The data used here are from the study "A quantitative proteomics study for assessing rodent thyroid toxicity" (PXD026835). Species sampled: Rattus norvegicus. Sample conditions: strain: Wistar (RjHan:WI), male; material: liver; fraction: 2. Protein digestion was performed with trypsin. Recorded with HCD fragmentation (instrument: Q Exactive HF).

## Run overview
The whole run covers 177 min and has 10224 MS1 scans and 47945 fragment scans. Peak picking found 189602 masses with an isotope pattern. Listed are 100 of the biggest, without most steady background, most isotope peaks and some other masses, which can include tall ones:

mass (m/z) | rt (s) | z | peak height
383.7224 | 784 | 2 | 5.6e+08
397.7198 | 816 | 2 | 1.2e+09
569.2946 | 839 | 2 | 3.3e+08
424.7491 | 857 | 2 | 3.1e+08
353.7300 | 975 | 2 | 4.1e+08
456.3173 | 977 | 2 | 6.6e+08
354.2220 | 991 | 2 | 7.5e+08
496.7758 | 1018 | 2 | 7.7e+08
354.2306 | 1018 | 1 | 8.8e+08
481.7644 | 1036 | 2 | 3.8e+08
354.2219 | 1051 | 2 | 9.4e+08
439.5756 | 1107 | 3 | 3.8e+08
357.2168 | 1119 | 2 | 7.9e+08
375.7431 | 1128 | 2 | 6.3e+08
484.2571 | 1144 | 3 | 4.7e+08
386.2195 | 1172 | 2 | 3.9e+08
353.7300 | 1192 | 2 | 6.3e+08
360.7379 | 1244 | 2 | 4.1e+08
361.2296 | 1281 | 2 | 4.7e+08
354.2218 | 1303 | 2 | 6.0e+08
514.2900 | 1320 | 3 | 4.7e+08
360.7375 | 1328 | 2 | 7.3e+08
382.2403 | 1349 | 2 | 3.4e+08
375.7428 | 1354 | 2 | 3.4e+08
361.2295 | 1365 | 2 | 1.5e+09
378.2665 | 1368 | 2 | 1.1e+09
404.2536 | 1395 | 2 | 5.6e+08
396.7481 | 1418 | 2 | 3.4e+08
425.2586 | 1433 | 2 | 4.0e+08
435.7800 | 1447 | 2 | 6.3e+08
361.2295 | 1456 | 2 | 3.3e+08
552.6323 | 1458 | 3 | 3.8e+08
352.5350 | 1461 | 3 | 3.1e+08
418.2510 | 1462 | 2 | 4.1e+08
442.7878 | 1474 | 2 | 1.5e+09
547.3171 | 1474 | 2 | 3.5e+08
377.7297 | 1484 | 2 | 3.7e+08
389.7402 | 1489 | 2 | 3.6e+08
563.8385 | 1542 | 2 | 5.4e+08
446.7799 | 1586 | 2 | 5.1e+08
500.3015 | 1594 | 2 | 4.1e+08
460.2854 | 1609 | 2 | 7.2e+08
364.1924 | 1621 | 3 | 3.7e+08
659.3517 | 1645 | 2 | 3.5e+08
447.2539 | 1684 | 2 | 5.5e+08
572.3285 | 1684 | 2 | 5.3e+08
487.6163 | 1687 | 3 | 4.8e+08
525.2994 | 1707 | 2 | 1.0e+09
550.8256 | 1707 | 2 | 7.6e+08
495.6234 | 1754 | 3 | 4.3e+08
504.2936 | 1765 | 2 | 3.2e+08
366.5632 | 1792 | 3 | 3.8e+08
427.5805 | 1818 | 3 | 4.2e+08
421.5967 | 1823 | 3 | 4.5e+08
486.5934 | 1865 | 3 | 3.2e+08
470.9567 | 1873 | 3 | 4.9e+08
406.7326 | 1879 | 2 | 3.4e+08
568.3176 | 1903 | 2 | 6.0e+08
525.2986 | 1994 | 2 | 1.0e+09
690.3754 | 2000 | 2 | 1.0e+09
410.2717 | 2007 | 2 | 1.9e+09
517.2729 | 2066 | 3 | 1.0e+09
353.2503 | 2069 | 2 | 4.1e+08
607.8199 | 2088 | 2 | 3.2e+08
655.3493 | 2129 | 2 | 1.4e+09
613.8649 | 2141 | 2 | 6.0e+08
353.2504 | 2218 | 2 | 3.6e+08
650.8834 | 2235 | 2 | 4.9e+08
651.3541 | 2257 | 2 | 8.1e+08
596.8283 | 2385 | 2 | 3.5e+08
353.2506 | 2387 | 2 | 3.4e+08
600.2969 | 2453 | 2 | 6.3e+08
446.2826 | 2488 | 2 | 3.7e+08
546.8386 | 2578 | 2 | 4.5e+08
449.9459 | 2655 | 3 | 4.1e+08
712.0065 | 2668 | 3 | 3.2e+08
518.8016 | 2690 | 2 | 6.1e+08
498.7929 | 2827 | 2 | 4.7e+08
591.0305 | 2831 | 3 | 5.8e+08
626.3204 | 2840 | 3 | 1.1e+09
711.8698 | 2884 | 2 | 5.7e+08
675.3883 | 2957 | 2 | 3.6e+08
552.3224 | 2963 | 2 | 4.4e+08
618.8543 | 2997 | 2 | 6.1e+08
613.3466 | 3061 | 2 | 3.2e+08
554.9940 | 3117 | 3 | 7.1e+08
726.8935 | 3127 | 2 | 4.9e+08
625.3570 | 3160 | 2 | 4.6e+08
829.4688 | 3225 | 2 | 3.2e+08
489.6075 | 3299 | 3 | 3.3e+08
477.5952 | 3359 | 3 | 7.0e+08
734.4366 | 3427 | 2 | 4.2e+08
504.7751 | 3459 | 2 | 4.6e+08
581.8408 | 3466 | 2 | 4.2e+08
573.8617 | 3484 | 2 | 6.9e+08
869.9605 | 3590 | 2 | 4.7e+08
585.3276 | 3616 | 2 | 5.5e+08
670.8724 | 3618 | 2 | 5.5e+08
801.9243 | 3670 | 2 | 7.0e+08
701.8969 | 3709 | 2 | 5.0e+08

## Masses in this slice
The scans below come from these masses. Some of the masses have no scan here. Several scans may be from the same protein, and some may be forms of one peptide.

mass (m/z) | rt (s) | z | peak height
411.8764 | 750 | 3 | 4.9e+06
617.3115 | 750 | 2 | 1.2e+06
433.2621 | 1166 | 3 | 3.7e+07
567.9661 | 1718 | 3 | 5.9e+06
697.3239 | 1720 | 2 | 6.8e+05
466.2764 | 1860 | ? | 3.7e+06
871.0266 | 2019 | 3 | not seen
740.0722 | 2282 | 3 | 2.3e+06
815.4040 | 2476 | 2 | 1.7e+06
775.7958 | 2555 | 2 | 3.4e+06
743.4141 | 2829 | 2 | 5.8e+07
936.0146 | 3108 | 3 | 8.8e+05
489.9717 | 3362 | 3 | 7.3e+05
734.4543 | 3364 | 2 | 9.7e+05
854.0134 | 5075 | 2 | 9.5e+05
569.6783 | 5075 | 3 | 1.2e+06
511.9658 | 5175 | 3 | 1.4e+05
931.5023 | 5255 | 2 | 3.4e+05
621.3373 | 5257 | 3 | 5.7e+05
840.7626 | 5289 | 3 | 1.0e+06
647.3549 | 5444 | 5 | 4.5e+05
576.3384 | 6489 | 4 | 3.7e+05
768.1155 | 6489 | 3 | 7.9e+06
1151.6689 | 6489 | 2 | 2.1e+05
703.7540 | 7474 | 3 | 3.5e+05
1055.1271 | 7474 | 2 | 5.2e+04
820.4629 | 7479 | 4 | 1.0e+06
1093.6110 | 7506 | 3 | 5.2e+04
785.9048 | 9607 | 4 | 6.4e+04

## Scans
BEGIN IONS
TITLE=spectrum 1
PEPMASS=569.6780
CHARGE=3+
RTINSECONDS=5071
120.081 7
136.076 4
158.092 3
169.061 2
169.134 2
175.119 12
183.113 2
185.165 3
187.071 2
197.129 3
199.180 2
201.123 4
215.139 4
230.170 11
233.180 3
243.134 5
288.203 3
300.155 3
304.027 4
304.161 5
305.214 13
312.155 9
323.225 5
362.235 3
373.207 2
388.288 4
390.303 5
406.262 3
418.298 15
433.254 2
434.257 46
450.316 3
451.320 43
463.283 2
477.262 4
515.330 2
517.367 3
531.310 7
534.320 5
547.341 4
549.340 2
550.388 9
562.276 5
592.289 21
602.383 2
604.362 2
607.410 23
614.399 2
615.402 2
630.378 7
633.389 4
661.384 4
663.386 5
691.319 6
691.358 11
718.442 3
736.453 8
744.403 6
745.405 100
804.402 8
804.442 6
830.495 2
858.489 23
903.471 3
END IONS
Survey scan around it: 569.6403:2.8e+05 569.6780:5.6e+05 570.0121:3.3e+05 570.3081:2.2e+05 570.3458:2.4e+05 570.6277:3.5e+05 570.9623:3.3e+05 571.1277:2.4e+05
Peptide matches:
  [TMTpro]-EPVDIIEGVK[TMTpro] (confidence 99%)
Ion assignments: y1 451.320, y2 550.388, y3 607.410, y4 736.453, b1 434.257, b2 531.310, b3 630.378, b4 745.405, b5 858.489, y4-H2O 718.442, a1 406.262, a3 602.383, a5 830.495, int(EG-H2O) 169.061, int(PV-CO) 169.134, int(EG) 187.071, int(PV) 197.129, int(IE-CO) 215.139, int(IE) 243.134, int(IEG) 300.155, int(PVD) 312.155, whole tag 305.214

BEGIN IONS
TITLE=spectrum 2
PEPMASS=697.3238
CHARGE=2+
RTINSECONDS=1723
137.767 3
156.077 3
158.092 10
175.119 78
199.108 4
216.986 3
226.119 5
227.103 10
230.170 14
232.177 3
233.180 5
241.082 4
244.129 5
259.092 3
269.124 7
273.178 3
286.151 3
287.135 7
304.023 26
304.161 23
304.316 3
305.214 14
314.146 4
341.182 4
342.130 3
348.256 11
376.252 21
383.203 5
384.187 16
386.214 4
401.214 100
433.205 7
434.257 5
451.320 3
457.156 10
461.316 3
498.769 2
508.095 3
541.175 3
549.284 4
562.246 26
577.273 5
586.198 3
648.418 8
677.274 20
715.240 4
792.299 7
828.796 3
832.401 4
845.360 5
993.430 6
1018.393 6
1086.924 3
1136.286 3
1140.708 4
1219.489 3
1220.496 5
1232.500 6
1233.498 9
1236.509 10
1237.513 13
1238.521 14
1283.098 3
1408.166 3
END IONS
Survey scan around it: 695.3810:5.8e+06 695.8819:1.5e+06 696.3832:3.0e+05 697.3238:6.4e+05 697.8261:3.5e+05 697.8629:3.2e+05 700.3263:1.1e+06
Peptide matches:
  [TMTpro]-APEDDEEER (confidence 99%)
Ion assignments: y1 175.119, y2 304.161, y3 433.205, y4 562.246, y5 677.274, y6 792.299, y8 1018.393, b1 376.252, b5 832.401, y1-NH3 158.092, y2-H2O 286.151, y2-NH3 287.135, a1 348.256, int(PED) 342.130, int(PEDD) 457.156, int(PEDDE) 586.198, int(PEDDEE) 715.240, whole tag 305.214

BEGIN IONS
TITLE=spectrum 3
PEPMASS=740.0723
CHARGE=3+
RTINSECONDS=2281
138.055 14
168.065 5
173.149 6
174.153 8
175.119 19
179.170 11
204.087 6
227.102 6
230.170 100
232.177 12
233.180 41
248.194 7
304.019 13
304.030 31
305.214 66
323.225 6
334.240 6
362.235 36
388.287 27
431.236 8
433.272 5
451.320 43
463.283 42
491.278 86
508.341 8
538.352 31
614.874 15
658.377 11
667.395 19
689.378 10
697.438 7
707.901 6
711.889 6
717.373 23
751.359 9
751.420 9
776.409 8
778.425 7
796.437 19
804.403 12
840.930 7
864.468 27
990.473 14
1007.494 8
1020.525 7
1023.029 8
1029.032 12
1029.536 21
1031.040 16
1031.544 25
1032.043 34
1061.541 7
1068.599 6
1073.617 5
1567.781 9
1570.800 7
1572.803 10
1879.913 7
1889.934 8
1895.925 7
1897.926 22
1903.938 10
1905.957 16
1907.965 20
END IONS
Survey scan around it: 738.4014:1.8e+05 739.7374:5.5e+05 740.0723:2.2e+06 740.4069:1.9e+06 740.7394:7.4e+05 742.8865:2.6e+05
Peptide matches:
  [TMTpro]-GEPESGEK[TMTpro]EESK[TMTpro] (confidence 99%)
Ion assignments: y1 451.320, y2 538.352, y3 667.395, y4 796.437, y5++ 614.874, y7++ 707.901, y8++ 751.420, y10++ 864.468, b1 362.235, b2 491.278, b4 717.373, b5 804.403, b7 990.473, b8++ 711.889, b9++ 776.409, b10++ 840.930, y4-H2O 778.425, a1 334.240, a2 463.283, a4 689.378, whole tag 305.214

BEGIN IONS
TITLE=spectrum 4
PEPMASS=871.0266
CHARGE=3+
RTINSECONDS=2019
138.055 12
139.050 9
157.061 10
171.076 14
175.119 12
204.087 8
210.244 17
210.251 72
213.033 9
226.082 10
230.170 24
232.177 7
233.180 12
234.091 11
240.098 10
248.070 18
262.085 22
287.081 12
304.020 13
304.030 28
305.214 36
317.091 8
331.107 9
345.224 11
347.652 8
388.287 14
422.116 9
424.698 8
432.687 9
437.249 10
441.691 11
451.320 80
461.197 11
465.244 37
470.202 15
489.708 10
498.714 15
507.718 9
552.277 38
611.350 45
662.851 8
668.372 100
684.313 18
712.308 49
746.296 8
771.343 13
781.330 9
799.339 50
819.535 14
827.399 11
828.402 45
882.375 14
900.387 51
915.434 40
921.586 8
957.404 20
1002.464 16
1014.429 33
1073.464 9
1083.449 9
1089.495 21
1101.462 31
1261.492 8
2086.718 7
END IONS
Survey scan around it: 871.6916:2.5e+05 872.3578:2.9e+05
Peptide matches:
  [TMTpro]-C[Carbamidomethyl]SC[Carbamidomethyl]STGGSC[Carbamidomethyl]TC[Carbamidomethyl]SSSC[Carbamidomethyl]GC[Carbamidomethyl]K[TMTpro] (confidence 99%)
Ion assignments: y1 451.320, y2 611.350, y3 668.372, y4 828.402, y5 915.434, y6 1002.464, y7 1089.495, b1 465.244, b2 552.277, b3 712.308, b4 799.339, b5 900.387, b6 957.404, b7 1014.429, b8 1101.462, b9 1261.492, b4-H2O 781.330, b5-H2O 882.375, b8-H2O 1083.449, a1 437.249, a3 684.313, a4 771.343, a8 1073.464, int(C[Carbamidomethyl]T-CO) 234.091, int(SC[Carbamidomethyl]) 248.070, int(C[Carbamidomethyl]T) 262.085, int(C[Carbamidomethyl]TC[Carbamidomethyl]) 422.116, whole tag 305.214

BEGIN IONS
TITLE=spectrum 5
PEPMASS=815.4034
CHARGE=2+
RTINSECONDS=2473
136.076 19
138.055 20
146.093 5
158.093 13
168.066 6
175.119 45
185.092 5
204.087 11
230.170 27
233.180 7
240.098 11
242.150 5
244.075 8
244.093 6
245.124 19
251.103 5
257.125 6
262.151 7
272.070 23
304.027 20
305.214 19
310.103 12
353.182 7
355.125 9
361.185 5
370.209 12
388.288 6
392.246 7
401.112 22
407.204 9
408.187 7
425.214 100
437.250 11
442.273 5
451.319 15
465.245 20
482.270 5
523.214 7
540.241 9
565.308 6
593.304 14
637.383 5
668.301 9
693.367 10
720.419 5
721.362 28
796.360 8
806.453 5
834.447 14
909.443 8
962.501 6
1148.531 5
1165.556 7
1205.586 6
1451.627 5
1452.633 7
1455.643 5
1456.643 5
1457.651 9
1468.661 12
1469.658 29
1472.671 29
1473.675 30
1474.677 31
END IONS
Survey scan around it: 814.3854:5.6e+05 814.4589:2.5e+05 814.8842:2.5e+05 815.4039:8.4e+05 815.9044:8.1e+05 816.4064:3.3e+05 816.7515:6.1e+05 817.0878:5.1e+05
Peptide matches:
  [TMTpro]-C[Carbamidomethyl]QQLQQDYSR (confidence 99%)
Ion assignments: y1 175.119, y2 262.151, y3 425.214, y4 540.241, y5 668.301, y6 796.360, y7 909.443, y9 1165.556, b1 465.245, b2 593.304, b3 721.362, b4 834.447, b5 962.501, b7 1205.586, y1-NH3 158.093, y2-NH3 245.124, y3-H2O 407.204, y3-NH3 408.187, y4-NH3 523.214, y9-NH3 1148.531, a1 437.250, a2 565.308, a3 693.367, a4 806.453, int(QL) 242.150, int(QD) 244.093, int(YS) 251.103, int(QQ) 257.125, int(QQL) 370.209, imm. Y 136.076, whole tag 305.214

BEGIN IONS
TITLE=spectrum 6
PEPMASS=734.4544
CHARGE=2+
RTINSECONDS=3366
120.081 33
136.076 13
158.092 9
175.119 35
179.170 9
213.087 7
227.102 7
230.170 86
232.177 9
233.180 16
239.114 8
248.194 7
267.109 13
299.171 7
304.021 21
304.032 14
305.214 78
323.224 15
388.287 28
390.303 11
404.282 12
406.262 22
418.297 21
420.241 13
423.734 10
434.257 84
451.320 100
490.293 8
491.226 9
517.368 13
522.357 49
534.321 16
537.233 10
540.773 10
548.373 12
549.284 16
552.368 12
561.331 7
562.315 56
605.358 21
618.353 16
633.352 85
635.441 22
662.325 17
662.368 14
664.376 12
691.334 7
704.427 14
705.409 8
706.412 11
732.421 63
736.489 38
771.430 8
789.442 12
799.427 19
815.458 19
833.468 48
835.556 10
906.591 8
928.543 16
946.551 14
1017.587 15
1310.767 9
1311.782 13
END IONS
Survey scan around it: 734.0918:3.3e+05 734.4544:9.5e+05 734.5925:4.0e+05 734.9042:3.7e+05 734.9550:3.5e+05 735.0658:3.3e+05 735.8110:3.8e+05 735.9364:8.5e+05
Peptide matches:
  [TMTpro]-EQAVTLAK[TMTpro] (confidence 99%)
Ion assignments: y1 451.320, y2 522.357, y3 635.441, y4 736.489, y5 835.556, y6 906.591, b1 434.257, b2 562.315, b3 633.352, b4 732.421, b5 833.468, b6 946.551, b7 1017.587, b5-H2O 815.458, b6-H2O 928.543, a1 406.262, a2 534.321, a3 605.358, a4 704.427, int(QAV) 299.171, whole tag 305.214

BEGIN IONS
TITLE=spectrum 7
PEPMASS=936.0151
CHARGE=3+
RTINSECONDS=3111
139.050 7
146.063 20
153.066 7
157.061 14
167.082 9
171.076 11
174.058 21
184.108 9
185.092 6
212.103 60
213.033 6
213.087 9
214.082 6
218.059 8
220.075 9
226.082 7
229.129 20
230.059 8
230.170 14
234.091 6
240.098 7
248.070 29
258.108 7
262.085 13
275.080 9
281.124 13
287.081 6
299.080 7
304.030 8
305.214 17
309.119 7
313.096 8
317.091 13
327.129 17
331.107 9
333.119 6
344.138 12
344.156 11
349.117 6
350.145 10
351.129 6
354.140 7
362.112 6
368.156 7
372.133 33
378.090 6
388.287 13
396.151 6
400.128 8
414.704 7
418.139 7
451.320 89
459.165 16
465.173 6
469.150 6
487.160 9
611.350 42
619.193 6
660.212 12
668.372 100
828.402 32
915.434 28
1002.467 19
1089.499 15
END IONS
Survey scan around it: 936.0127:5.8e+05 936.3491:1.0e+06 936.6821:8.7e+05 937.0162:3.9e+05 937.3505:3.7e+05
Compared with scan 4, this peptide measures about 194.97 Da heavier. Shared peaks include scan 4's y1, y2, y3, y4, y5, y6 and y7. Shifted by that mass: that scan's b1 to 660.212 (b5 here).
Peptide matches:
  [Acetyl]-MDPNC[Carbamidomethyl]SC[Carbamidomethyl]STGGSC[Carbamidomethyl]TC[Carbamidomethyl]SSSC[Carbamidomethyl]GC[Carbamidomethyl]K[TMTpro] (confidence 90%)
Ion assignments: y1 451.320, y2 611.350, y3 668.372, y4 828.402, y4++ 414.704, y5 915.434, y6 1002.467, y7 1089.499, b1 174.058, b5 660.212, a1 146.063, int(PN-CO) 184.108, int(DP-CO) 185.092, int(PN) 212.103, int(DP) 213.087, int(C[Carbamidomethyl]G) 218.059, int(C[Carbamidomethyl]S-CO) 220.075, int(C[Carbamidomethyl]S-H2O) 230.059, int(C[Carbamidomethyl]T-CO) 234.091, int(C[Carbamidomethyl]S) 248.070, int(C[Carbamidomethyl]T) 262.085, int(NC[Carbamidomethyl]) 275.080, int(DPN) 327.129, int(C[Carbamidomethyl]ST-H2O) 331.107, int(C[Carbamidomethyl]ST) 349.117, int(NC[Carbamidomethyl]S) 362.112, int(PNC[Carbamidomethyl]) 372.133, int(C[Carbamidomethyl]GC[Carbamidomethyl]) 378.090, int(PNC[Carbamidomethyl]S) 459.165, int(DPNC[Carbamidomethyl]) 487.160, int(PNC[Carbamidomethyl]SC[Carbamidomethyl]) 619.193, whole tag 305.214

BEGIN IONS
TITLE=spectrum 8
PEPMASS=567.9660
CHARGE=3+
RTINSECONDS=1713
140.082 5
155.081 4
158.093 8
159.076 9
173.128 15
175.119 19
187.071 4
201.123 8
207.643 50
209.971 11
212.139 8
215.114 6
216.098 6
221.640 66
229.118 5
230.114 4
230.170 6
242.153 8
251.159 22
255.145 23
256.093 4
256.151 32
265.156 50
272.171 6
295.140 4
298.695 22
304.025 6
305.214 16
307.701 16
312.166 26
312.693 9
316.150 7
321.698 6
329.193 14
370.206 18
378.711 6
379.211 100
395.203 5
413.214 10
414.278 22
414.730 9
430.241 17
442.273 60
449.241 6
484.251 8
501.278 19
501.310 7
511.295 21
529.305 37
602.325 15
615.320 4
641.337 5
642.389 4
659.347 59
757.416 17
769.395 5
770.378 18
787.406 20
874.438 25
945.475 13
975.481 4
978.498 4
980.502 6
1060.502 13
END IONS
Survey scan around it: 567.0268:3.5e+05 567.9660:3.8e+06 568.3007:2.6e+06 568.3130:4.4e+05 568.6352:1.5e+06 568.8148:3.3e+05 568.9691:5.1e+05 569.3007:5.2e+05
Peptide matches:
  [TMTpro]-HSLDASQGTATGPR (confidence 99%)
Ion assignments: y1 175.119, y2 272.171, y3 329.193, y4 430.241, y5 501.278, y6 602.325, y7 659.347, y8 787.406, y9 874.438, y10 945.475, y11 1060.502, b1 442.273, b1++ 221.640, b2 529.305, b2++ 265.156, b3 642.389, b3++ 321.698, b4 757.416, b4++ 379.211, b5++ 414.730, y1-NH3 158.093, y2-NH3 255.145, y3-NH3 312.166, y4-NH3 413.214, y5-NH3 484.251, y7-H2O 641.337, y8-H2O 769.395, y8-NH3 770.378, b2-H2O 511.295, b2-H2O++ 256.151, b3-H2O++ 312.693, b4-H2O++ 370.206, b6-H2O++ 449.241, a1 414.278, a2 501.310, int(GP) 155.081, int(AS) 159.076, int(SL-CO) 173.128, int(DA) 187.071, int(SL) 201.123, int(SQ) 216.098, int(LD) 229.118, int(GTA) 230.114, int(SLD) 316.150, whole tag 305.214

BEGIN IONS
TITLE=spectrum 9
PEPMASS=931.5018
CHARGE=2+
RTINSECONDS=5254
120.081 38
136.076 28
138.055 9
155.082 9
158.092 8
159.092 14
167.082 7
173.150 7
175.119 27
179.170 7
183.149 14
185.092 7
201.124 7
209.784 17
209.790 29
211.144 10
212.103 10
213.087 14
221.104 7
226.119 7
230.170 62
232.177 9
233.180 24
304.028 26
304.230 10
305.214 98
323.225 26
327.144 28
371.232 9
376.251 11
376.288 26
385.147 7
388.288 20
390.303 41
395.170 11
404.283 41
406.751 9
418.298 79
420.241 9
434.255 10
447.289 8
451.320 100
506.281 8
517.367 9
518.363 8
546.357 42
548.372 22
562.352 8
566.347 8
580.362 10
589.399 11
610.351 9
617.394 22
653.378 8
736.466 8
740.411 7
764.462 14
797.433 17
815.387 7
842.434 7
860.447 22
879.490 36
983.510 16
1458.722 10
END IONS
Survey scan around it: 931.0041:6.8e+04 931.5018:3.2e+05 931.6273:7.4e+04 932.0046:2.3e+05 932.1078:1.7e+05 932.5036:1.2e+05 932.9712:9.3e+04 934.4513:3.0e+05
Peptide matches:
  [TMTpro]-LQAFDWGSSDK[TMTpro] (confidence 99%)
Ion assignments: y1 451.320, y2 566.347, y3 653.378, y4 740.411, y5 797.433, y6 983.510, b1 418.298, b2 546.357, b3 617.394, b4 764.462, b5 879.490, a1 390.303, a2 518.363, a3 589.399, a4 736.466, imm. F 120.081, imm. W 159.092, whole tag 305.214

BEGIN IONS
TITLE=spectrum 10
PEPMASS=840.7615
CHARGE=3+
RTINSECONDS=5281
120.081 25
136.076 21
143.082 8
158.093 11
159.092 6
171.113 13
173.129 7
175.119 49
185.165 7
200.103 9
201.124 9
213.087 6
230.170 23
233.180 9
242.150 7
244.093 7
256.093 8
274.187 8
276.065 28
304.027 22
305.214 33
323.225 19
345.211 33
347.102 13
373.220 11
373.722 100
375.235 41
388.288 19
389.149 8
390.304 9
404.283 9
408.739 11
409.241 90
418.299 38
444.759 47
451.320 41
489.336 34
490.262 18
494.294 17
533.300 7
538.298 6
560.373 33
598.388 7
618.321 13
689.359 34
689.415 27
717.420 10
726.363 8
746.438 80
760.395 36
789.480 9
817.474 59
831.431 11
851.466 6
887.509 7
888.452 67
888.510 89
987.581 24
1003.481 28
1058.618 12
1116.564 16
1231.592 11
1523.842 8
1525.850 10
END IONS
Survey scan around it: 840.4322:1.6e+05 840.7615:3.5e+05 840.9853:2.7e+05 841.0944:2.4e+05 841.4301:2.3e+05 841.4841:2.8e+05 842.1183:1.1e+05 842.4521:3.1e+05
Peptide matches:
  [TMTpro]-LAAEGAAVAAC[Carbamidomethyl]DLDGAAAQDTVR (confidence 99%)
Ion assignments: y1 175.119, y2 274.187, y3 375.235, y4 490.262, y5 618.321, y6 689.359, y7 760.395, y8 831.431, y9 888.452, y10 1003.481, y11 1116.564, y12 1231.592, b1 418.299, b2 489.336, b3 560.373, b4 689.415, b5 746.438, b6 817.474, b7 888.510, b8 987.581, b9 1058.618, y1-NH3 158.093, a1 390.304, a6 789.480, int(AA) 143.082, int(AV) 171.113, int(TV-CO) 173.129, int(AQ) 200.103, int(TV) 201.124, int(AAV) 242.150, int(QD) 244.093, int(C[Carbamidomethyl]D) 276.065, int(AC[Carbamidomethyl]D) 347.102, int(C[Carbamidomethyl]DL) 389.149, whole tag 305.214

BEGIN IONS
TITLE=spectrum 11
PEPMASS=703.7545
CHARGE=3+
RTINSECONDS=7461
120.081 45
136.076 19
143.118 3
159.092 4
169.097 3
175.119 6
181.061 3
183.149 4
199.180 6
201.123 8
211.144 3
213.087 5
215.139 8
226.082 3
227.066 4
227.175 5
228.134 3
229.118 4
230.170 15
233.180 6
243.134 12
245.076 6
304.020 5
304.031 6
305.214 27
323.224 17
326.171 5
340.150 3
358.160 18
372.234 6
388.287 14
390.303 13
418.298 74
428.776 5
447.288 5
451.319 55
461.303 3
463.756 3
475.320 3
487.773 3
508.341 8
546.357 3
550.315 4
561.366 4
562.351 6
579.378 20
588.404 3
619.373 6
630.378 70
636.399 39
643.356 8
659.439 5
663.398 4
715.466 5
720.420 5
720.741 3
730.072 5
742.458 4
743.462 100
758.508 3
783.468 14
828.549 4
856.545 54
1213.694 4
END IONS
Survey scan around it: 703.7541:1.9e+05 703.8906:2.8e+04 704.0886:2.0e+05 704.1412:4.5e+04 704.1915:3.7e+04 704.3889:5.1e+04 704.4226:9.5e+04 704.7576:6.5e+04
Peptide matches:
  [TMTpro]-LPDLLLEDLFGQK[TMTpro] (confidence 99%)
Ion assignments: y1 451.319, y2 579.378, y3 636.399, y4 783.468, b1 418.298, b3 630.378, b4 743.462, b5 856.545, b8 1213.694, y2-H2O 561.366, y2-NH3 562.351, y3-NH3 619.373, a1 390.303, a4 715.466, a5 828.549, int(LL-CO) 199.180, int(DL-CO) 201.123, int(PD) 213.087, int(LE-CO) 215.139, int(ED-H2O) 227.066, int(LL) 227.175, int(DL) 229.118, int(LE) 243.134, int(ED) 245.076, int(PDL) 326.171, int(LED-H2O) 340.150, int(LED) 358.160, imm. F 120.081, whole tag 305.214

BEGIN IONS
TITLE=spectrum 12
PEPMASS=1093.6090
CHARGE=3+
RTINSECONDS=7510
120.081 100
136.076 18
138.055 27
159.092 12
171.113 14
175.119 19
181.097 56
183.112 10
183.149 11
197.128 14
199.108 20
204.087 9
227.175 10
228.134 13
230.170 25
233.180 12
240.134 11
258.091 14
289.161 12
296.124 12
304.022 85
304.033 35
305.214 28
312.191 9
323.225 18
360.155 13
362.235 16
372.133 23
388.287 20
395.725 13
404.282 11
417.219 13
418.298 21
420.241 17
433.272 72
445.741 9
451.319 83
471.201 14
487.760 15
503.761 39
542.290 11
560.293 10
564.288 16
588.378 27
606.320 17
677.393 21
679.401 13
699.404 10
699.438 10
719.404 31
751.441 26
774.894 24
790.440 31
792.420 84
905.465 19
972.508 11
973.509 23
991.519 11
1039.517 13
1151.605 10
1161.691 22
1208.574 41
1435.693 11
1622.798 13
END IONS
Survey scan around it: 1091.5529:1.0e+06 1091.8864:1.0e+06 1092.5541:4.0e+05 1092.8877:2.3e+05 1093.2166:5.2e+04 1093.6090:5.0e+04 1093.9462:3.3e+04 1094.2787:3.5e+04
Peptide matches:
  [TMTpro]-DWLADTSDINILLTEIPTLVYHK[TMTpro] (confidence 99%)
Ion assignments: y1 451.319, y2 588.378, y3 751.441, y7 1161.691, b1 420.241, b2 606.320, b3 719.404, b4 790.440, b5 905.465, b8 1208.574, b10 1435.693, int(IPT) 312.191, imm. Y 136.076, imm. W 159.092, whole tag 305.214

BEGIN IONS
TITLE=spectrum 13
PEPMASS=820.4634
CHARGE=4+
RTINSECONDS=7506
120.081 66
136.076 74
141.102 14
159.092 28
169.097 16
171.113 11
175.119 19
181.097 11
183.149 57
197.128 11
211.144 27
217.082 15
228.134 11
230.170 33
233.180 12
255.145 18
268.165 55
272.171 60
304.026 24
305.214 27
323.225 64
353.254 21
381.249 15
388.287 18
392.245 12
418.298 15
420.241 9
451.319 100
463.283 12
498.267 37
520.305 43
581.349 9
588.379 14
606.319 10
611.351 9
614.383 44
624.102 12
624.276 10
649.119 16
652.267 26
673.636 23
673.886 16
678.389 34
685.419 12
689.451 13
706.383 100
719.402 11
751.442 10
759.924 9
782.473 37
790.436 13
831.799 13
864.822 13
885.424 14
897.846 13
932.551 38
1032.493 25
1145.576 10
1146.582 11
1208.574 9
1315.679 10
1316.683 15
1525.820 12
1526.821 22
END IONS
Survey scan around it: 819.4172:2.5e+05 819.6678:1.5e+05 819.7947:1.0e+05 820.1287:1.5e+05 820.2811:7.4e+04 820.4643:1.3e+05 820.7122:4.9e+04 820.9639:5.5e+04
The same neutral mass as scan 12, at another charge and at about the same time. Recurring here: scan 12's b1, b2, b3, b4, b8, y1, y2 and y3.
Peptide matches:
  [TMTpro]-DWLADTSDINILLTEIPTLVYHK[TMTpro] (confidence 85%)
  something else (confidence 15%)
Ion assignments: y1 451.319, y2 588.379, y3 751.442, y7++ 581.349, b1 420.241, b2 606.319, b3 719.402, b4 790.436, b8 1208.574, a1 392.245, imm. Y 136.076, imm. W 159.092, whole tag 305.214

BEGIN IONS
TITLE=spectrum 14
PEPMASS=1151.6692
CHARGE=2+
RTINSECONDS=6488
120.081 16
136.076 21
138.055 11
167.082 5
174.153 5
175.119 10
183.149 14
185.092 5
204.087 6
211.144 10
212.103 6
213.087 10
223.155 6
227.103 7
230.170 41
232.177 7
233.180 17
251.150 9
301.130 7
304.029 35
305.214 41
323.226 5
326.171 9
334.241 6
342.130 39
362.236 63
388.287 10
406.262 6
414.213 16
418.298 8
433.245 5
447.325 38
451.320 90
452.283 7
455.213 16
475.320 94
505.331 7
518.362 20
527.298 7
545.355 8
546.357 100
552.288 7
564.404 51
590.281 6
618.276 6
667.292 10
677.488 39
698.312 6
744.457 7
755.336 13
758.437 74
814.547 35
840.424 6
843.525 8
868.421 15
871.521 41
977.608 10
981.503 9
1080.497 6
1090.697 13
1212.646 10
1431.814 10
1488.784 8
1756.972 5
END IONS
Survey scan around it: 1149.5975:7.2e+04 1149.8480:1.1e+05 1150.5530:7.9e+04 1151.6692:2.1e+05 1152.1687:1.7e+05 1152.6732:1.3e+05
Peptide matches:
  [TMTpro]-GLAPDLPEDLYHLIK[TMTpro] (confidence 99%)
Ion assignments: y1 451.320, y2 564.404, y3 677.488, y4 814.547, y5 977.608, y6 1090.697, y9 1431.814, y12 1756.972, b1 362.236, b2 475.320, b3 546.357, b5 758.437, b6 871.521, b9 1212.646, b11 1488.784, a1 334.241, a2 447.325, a3 518.362, a6 843.525, int(LP-CO) 183.149, int(PD-CO) 185.092, int(LP) 211.144, int(PD) 213.087, int(HL-CO) 223.155, int(PE) 227.103, int(HL) 251.150, int(YH) 301.130, int(PDL) 326.171, int(PED) 342.130, int(LYH) 414.213, int(DLPE) 455.213, int(LYHL) 527.298, int(PEDLY) 618.276, int(PDLPED) 667.292, int(PEDLYH) 755.336, imm. Y 136.076, whole tag 305.214

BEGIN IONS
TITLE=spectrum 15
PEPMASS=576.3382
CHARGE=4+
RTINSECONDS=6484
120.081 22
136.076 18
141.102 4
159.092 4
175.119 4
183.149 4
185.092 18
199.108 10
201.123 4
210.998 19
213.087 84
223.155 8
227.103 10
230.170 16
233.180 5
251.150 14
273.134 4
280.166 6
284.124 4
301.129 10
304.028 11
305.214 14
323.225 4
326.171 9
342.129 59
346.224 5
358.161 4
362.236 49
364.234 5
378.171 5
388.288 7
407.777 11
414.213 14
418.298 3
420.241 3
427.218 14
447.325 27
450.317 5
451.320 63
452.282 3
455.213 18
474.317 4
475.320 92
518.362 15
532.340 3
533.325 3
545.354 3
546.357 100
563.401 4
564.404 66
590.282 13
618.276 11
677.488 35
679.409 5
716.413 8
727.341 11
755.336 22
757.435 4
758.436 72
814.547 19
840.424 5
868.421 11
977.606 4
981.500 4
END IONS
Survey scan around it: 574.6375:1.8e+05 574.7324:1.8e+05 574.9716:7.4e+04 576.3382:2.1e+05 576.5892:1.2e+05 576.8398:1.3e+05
Same neutral mass as scan 14, in a different charge state and at about the same time. The peaks in common include that scan's b2, b3, b5, y1, y2, y3, y4 and y5.
Peptide matches:
  [TMTpro]-GLAPDLPEDLYHLIK[TMTpro] (confidence 99%)
Ion assignments: y1 451.320, y2 564.404, y3 677.488, y4 814.547, y4++ 407.777, y5 977.606, y6+++ 364.234, y9++ 716.413, b1 362.236, b2 475.320, b3 546.357, b5 758.436, a2 447.325, a3 518.362, int(PD-CO) 185.092, int(PE-CO) 199.108, int(PD) 213.087, int(HL-CO) 223.155, int(PE) 227.103, int(HL) 251.150, int(YH-CO) 273.134, int(APD) 284.124, int(YH) 301.129, int(PDL) 326.171, int(PED) 342.129, int(EDL) 358.161, int(LYH) 414.213, int(DLPE) 455.213, int(PEDLY) 618.276, int(PEDLYH) 755.336, imm. Y 136.076, whole tag 305.214

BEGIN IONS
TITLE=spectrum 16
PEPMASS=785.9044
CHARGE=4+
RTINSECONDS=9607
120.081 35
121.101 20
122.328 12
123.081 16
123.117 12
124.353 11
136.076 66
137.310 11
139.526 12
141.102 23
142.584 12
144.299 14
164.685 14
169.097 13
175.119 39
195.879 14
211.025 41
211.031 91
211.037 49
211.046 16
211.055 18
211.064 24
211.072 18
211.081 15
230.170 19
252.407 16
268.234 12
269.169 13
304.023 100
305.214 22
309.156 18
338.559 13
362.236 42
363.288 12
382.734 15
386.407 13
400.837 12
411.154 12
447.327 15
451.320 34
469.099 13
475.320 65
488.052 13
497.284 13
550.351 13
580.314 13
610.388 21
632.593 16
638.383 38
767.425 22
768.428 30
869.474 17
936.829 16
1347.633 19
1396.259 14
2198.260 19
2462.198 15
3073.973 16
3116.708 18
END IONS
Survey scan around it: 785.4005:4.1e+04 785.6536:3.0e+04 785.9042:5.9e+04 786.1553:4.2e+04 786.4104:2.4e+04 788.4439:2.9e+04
Peptide matches: unassigned

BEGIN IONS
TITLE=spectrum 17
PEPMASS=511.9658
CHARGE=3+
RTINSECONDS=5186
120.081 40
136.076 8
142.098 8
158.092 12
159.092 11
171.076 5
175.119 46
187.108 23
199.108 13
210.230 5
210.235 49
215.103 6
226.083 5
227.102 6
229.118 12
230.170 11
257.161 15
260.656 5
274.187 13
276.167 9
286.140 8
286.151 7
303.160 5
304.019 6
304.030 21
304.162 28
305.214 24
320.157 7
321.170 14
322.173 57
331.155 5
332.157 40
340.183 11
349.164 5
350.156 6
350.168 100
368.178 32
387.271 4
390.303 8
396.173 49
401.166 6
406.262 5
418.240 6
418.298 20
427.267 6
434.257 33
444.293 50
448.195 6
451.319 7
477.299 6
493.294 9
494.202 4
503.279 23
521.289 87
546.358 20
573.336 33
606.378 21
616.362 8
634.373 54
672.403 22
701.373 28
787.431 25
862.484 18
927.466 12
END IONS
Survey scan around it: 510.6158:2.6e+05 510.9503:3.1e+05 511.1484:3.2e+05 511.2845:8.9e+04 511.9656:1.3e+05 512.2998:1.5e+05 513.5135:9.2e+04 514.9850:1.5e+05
Peptide matches:
  [TMTpro]-ESIIDVEGIVR (confidence 99%)
Ion assignments: y1 175.119, y2 274.187, y3 387.271, y4 444.293, y5 573.336, y6 672.403, y7 787.431, b1 434.257, b2 521.289, b3 634.373, b5 862.484, y1-NH3 158.092, y2-NH3 257.161, y4-NH3 427.267, b2-H2O 503.279, b3-H2O 616.362, a1 406.262, a2 493.294, a3 606.378, int(VEG) 286.140, int(DVEG) 401.166, whole tag 305.214

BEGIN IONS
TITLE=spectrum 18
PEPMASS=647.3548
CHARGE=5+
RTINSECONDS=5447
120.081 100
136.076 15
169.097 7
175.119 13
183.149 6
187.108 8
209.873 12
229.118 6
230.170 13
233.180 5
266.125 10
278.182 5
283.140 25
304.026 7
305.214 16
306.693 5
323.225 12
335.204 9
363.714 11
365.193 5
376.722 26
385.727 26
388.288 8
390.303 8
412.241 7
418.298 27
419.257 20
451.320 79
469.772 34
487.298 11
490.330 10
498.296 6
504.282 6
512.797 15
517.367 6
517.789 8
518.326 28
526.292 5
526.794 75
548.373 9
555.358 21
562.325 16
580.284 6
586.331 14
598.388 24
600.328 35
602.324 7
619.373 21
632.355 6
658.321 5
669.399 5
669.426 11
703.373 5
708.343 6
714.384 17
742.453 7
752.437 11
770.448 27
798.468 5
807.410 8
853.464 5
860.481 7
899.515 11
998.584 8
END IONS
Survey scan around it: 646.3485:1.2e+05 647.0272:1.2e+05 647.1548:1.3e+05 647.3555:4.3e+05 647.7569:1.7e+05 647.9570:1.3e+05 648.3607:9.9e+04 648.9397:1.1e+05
Peptide matches:
  [TMTpro]-LHGGTPANFLDVGGGATVHQVTEAFK[TMTpro] picked at isotope +1 (confidence 99%)
Ion assignments: y1 451.320, y2 598.388, y3 669.426, y4 798.468, y5 899.515, y6 998.584, y8++ 632.355, y14++ 853.464, b1 418.298, b2 555.358, b2++ 278.182, b3++ 306.693, b4 669.399, b4++ 335.204, b5 770.448, b5++ 385.727, b7++ 469.772, b8++ 526.794, b9++ 600.328, b11++ 714.384, b5-H2O 752.437, b5-H2O++ 376.722, b8-H2O++ 517.789, a1 390.303, a5 742.453, int(PA) 169.097, int(LD) 229.118, int(HQ) 266.125, int(PAN) 283.140, int(VHQ) 365.193, int(PANFLD) 658.321, imm. F 120.081, whole tag 305.214

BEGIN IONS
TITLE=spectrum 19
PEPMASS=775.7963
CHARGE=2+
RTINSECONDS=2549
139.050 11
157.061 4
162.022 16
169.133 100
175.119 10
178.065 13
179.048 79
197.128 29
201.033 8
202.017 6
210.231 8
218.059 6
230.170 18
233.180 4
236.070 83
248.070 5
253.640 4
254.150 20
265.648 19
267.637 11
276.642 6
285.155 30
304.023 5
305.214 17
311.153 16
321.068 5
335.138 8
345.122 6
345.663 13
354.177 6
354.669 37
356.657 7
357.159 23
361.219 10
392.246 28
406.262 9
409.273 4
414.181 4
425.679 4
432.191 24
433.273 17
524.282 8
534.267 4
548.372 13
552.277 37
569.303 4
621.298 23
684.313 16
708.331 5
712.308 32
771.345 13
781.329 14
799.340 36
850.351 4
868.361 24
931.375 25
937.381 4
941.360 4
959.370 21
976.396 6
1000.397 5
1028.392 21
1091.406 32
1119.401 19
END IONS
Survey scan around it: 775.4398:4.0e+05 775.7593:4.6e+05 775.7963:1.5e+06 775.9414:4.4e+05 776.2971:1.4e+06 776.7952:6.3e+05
Peptide matches:
  [TMTpro]-SC[Carbamidomethyl]C[Carbamidomethyl]SC[Carbamidomethyl]C[Carbamidomethyl]PVGC[Carbamidomethyl] (confidence 99%)
Ion assignments: y1 179.048, y2 236.070, y3 335.138, y4 432.191, b1 392.246, b2 552.277, b3 712.308, b4 799.340, b5 959.370, b6 1119.401, y2-H2O 218.059, y4-H2O 414.181, b2-H2O 534.267, b4-H2O 781.329, b5-H2O 941.360, a2 524.282, a3 684.313, a4 771.345, a5 931.375, a6 1091.406, int(PVG) 254.150, int(C[Carbamidomethyl]PV) 357.159, whole tag 305.214

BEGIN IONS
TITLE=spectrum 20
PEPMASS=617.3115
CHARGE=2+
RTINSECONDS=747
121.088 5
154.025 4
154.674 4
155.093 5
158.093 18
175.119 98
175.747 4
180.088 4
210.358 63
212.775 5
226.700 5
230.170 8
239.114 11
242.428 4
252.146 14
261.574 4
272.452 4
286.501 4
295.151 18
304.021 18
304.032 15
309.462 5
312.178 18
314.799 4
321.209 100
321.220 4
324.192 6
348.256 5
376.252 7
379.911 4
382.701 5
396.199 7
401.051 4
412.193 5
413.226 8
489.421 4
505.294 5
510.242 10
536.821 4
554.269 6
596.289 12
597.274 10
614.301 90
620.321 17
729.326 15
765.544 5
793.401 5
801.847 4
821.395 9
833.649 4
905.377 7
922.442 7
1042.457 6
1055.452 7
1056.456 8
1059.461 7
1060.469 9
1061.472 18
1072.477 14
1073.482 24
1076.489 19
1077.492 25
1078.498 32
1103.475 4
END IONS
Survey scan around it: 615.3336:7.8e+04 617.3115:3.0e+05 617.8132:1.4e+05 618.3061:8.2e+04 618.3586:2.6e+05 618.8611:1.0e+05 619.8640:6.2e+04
Peptide matches:
  [TMTpro]-AEDSNTHR (confidence 99%)
Ion assignments: y1 175.119, y2 312.178, y3 413.226, y5 614.301, y6 729.326, b1 376.252, b2 505.294, b3 620.321, b5 821.395, b6 922.442, y1-NH3 158.093, y2-NH3 295.151, y3-NH3 396.199, y4-NH3 510.242, y5-H2O 596.289, y5-NH3 597.274, a1 348.256, a5 793.401, int(TH) 239.114

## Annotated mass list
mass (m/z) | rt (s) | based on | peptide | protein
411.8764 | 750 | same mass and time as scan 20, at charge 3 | [TMTpro]-AEDSNTHR | Dars1
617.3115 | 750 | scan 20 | [TMTpro]-AEDSNTHR | Dars1
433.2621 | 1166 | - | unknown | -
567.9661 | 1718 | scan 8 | [TMTpro]-HSLDASQGTATGPR | Pdhx
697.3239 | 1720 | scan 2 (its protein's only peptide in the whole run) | [TMTpro]-APEDDEEER | Spg7 (rests on one peptide)
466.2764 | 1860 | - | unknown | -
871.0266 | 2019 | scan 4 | [TMTpro]-C[Carbamidomethyl]SC[Carbamidomethyl]STGGSC[Carbamidomethyl]TC[Carbamidomethyl]SSSC[Carbamidomethyl]GC[Carbamidomethyl]K[TMTpro] | Mt1
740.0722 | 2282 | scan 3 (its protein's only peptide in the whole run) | [TMTpro]-GEPESGEK[TMTpro]EESK[TMTpro] | Hp1bp3 (rests on one peptide)
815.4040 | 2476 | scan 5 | [TMTpro]-C[Carbamidomethyl]QQLQQDYSR | Cdk5rap3
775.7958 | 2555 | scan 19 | [TMTpro]-SC[Carbamidomethyl]C[Carbamidomethyl]SC[Carbamidomethyl]C[Carbamidomethyl]PVGC[Carbamidomethyl] | Mt1 (or a close relative)
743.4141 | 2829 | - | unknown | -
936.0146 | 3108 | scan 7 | [Acetyl]-MDPNC[Carbamidomethyl]SC[Carbamidomethyl]STGGSC[Carbamidomethyl]TC[Carbamidomethyl]SSSC[Carbamidomethyl]GC[Carbamidomethyl]K[TMTpro] | Mt1
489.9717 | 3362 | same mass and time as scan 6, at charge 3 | [TMTpro]-EQAVTLAK[TMTpro] | Sucla2
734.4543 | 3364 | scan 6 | [TMTpro]-EQAVTLAK[TMTpro] | Sucla2
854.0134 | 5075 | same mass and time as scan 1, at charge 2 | [TMTpro]-EPVDIIEGVK[TMTpro] | Sucla2
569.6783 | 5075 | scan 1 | [TMTpro]-EPVDIIEGVK[TMTpro] | Sucla2
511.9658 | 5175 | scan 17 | [TMTpro]-ESIIDVEGIVR | Dars1
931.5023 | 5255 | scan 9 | [TMTpro]-LQAFDWGSSDK[TMTpro] | Lipa
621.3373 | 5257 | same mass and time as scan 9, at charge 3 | [TMTpro]-LQAFDWGSSDK[TMTpro] | Lipa
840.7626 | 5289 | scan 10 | [TMTpro]-LAAEGAAVAAC[Carbamidomethyl]DLDGAAAQDTVR | Hsd17b8
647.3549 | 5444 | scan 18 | [TMTpro]-LHGGTPANFLDVGGGATVHQVTEAFK[TMTpro] picked at isotope +1 | Sucla2
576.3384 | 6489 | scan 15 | [TMTpro]-GLAPDLPEDLYHLIK[TMTpro] | Rps13
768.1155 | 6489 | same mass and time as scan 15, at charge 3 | [TMTpro]-GLAPDLPEDLYHLIK[TMTpro] | Rps13
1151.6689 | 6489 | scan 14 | [TMTpro]-GLAPDLPEDLYHLIK[TMTpro] | Rps13
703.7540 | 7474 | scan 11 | [TMTpro]-LPDLLLEDLFGQK[TMTpro] | Lipa
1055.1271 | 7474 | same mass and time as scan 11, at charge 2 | [TMTpro]-LPDLLLEDLFGQK[TMTpro] | Lipa
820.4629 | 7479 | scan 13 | [TMTpro]-DWLADTSDINILLTEIPTLVYHK[TMTpro] | Lipa
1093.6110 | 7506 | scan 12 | [TMTpro]-DWLADTSDINILLTEIPTLVYHK[TMTpro] | Lipa
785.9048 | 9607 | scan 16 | unknown | -

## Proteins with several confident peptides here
- Scans 1, 6 and 18: 3 peptides of Succinate--CoA ligase [ADP-forming] subunit beta, mitochondrial (Sucla2, F1LM47). These scans cover residues 191-200, 202-209 and 322-347 of its 448 residues.
- Scans 4, 7 and 19: 3 peptides of Metallothionein-1 (Mt1, P02803). These scans cover residues 1-22 and 32-41 of its 61 residues. 1 of the peptides could also come from a close relative.
- Scans 9, 11, 12 and 13: 3 peptides of Lysosomal acid lipase/cholesteryl ester hydrolase (Lipa, Q64194). These scans cover residues 217-229, 303-313 and 343-365 of its 397 residues.
- Scans 17 and 20: 2 peptides of Aspartate--tRNA ligase, cytoplasmic (Dars1, P15178). These scans cover residues 111-121 and 274-281 of its 501 residues.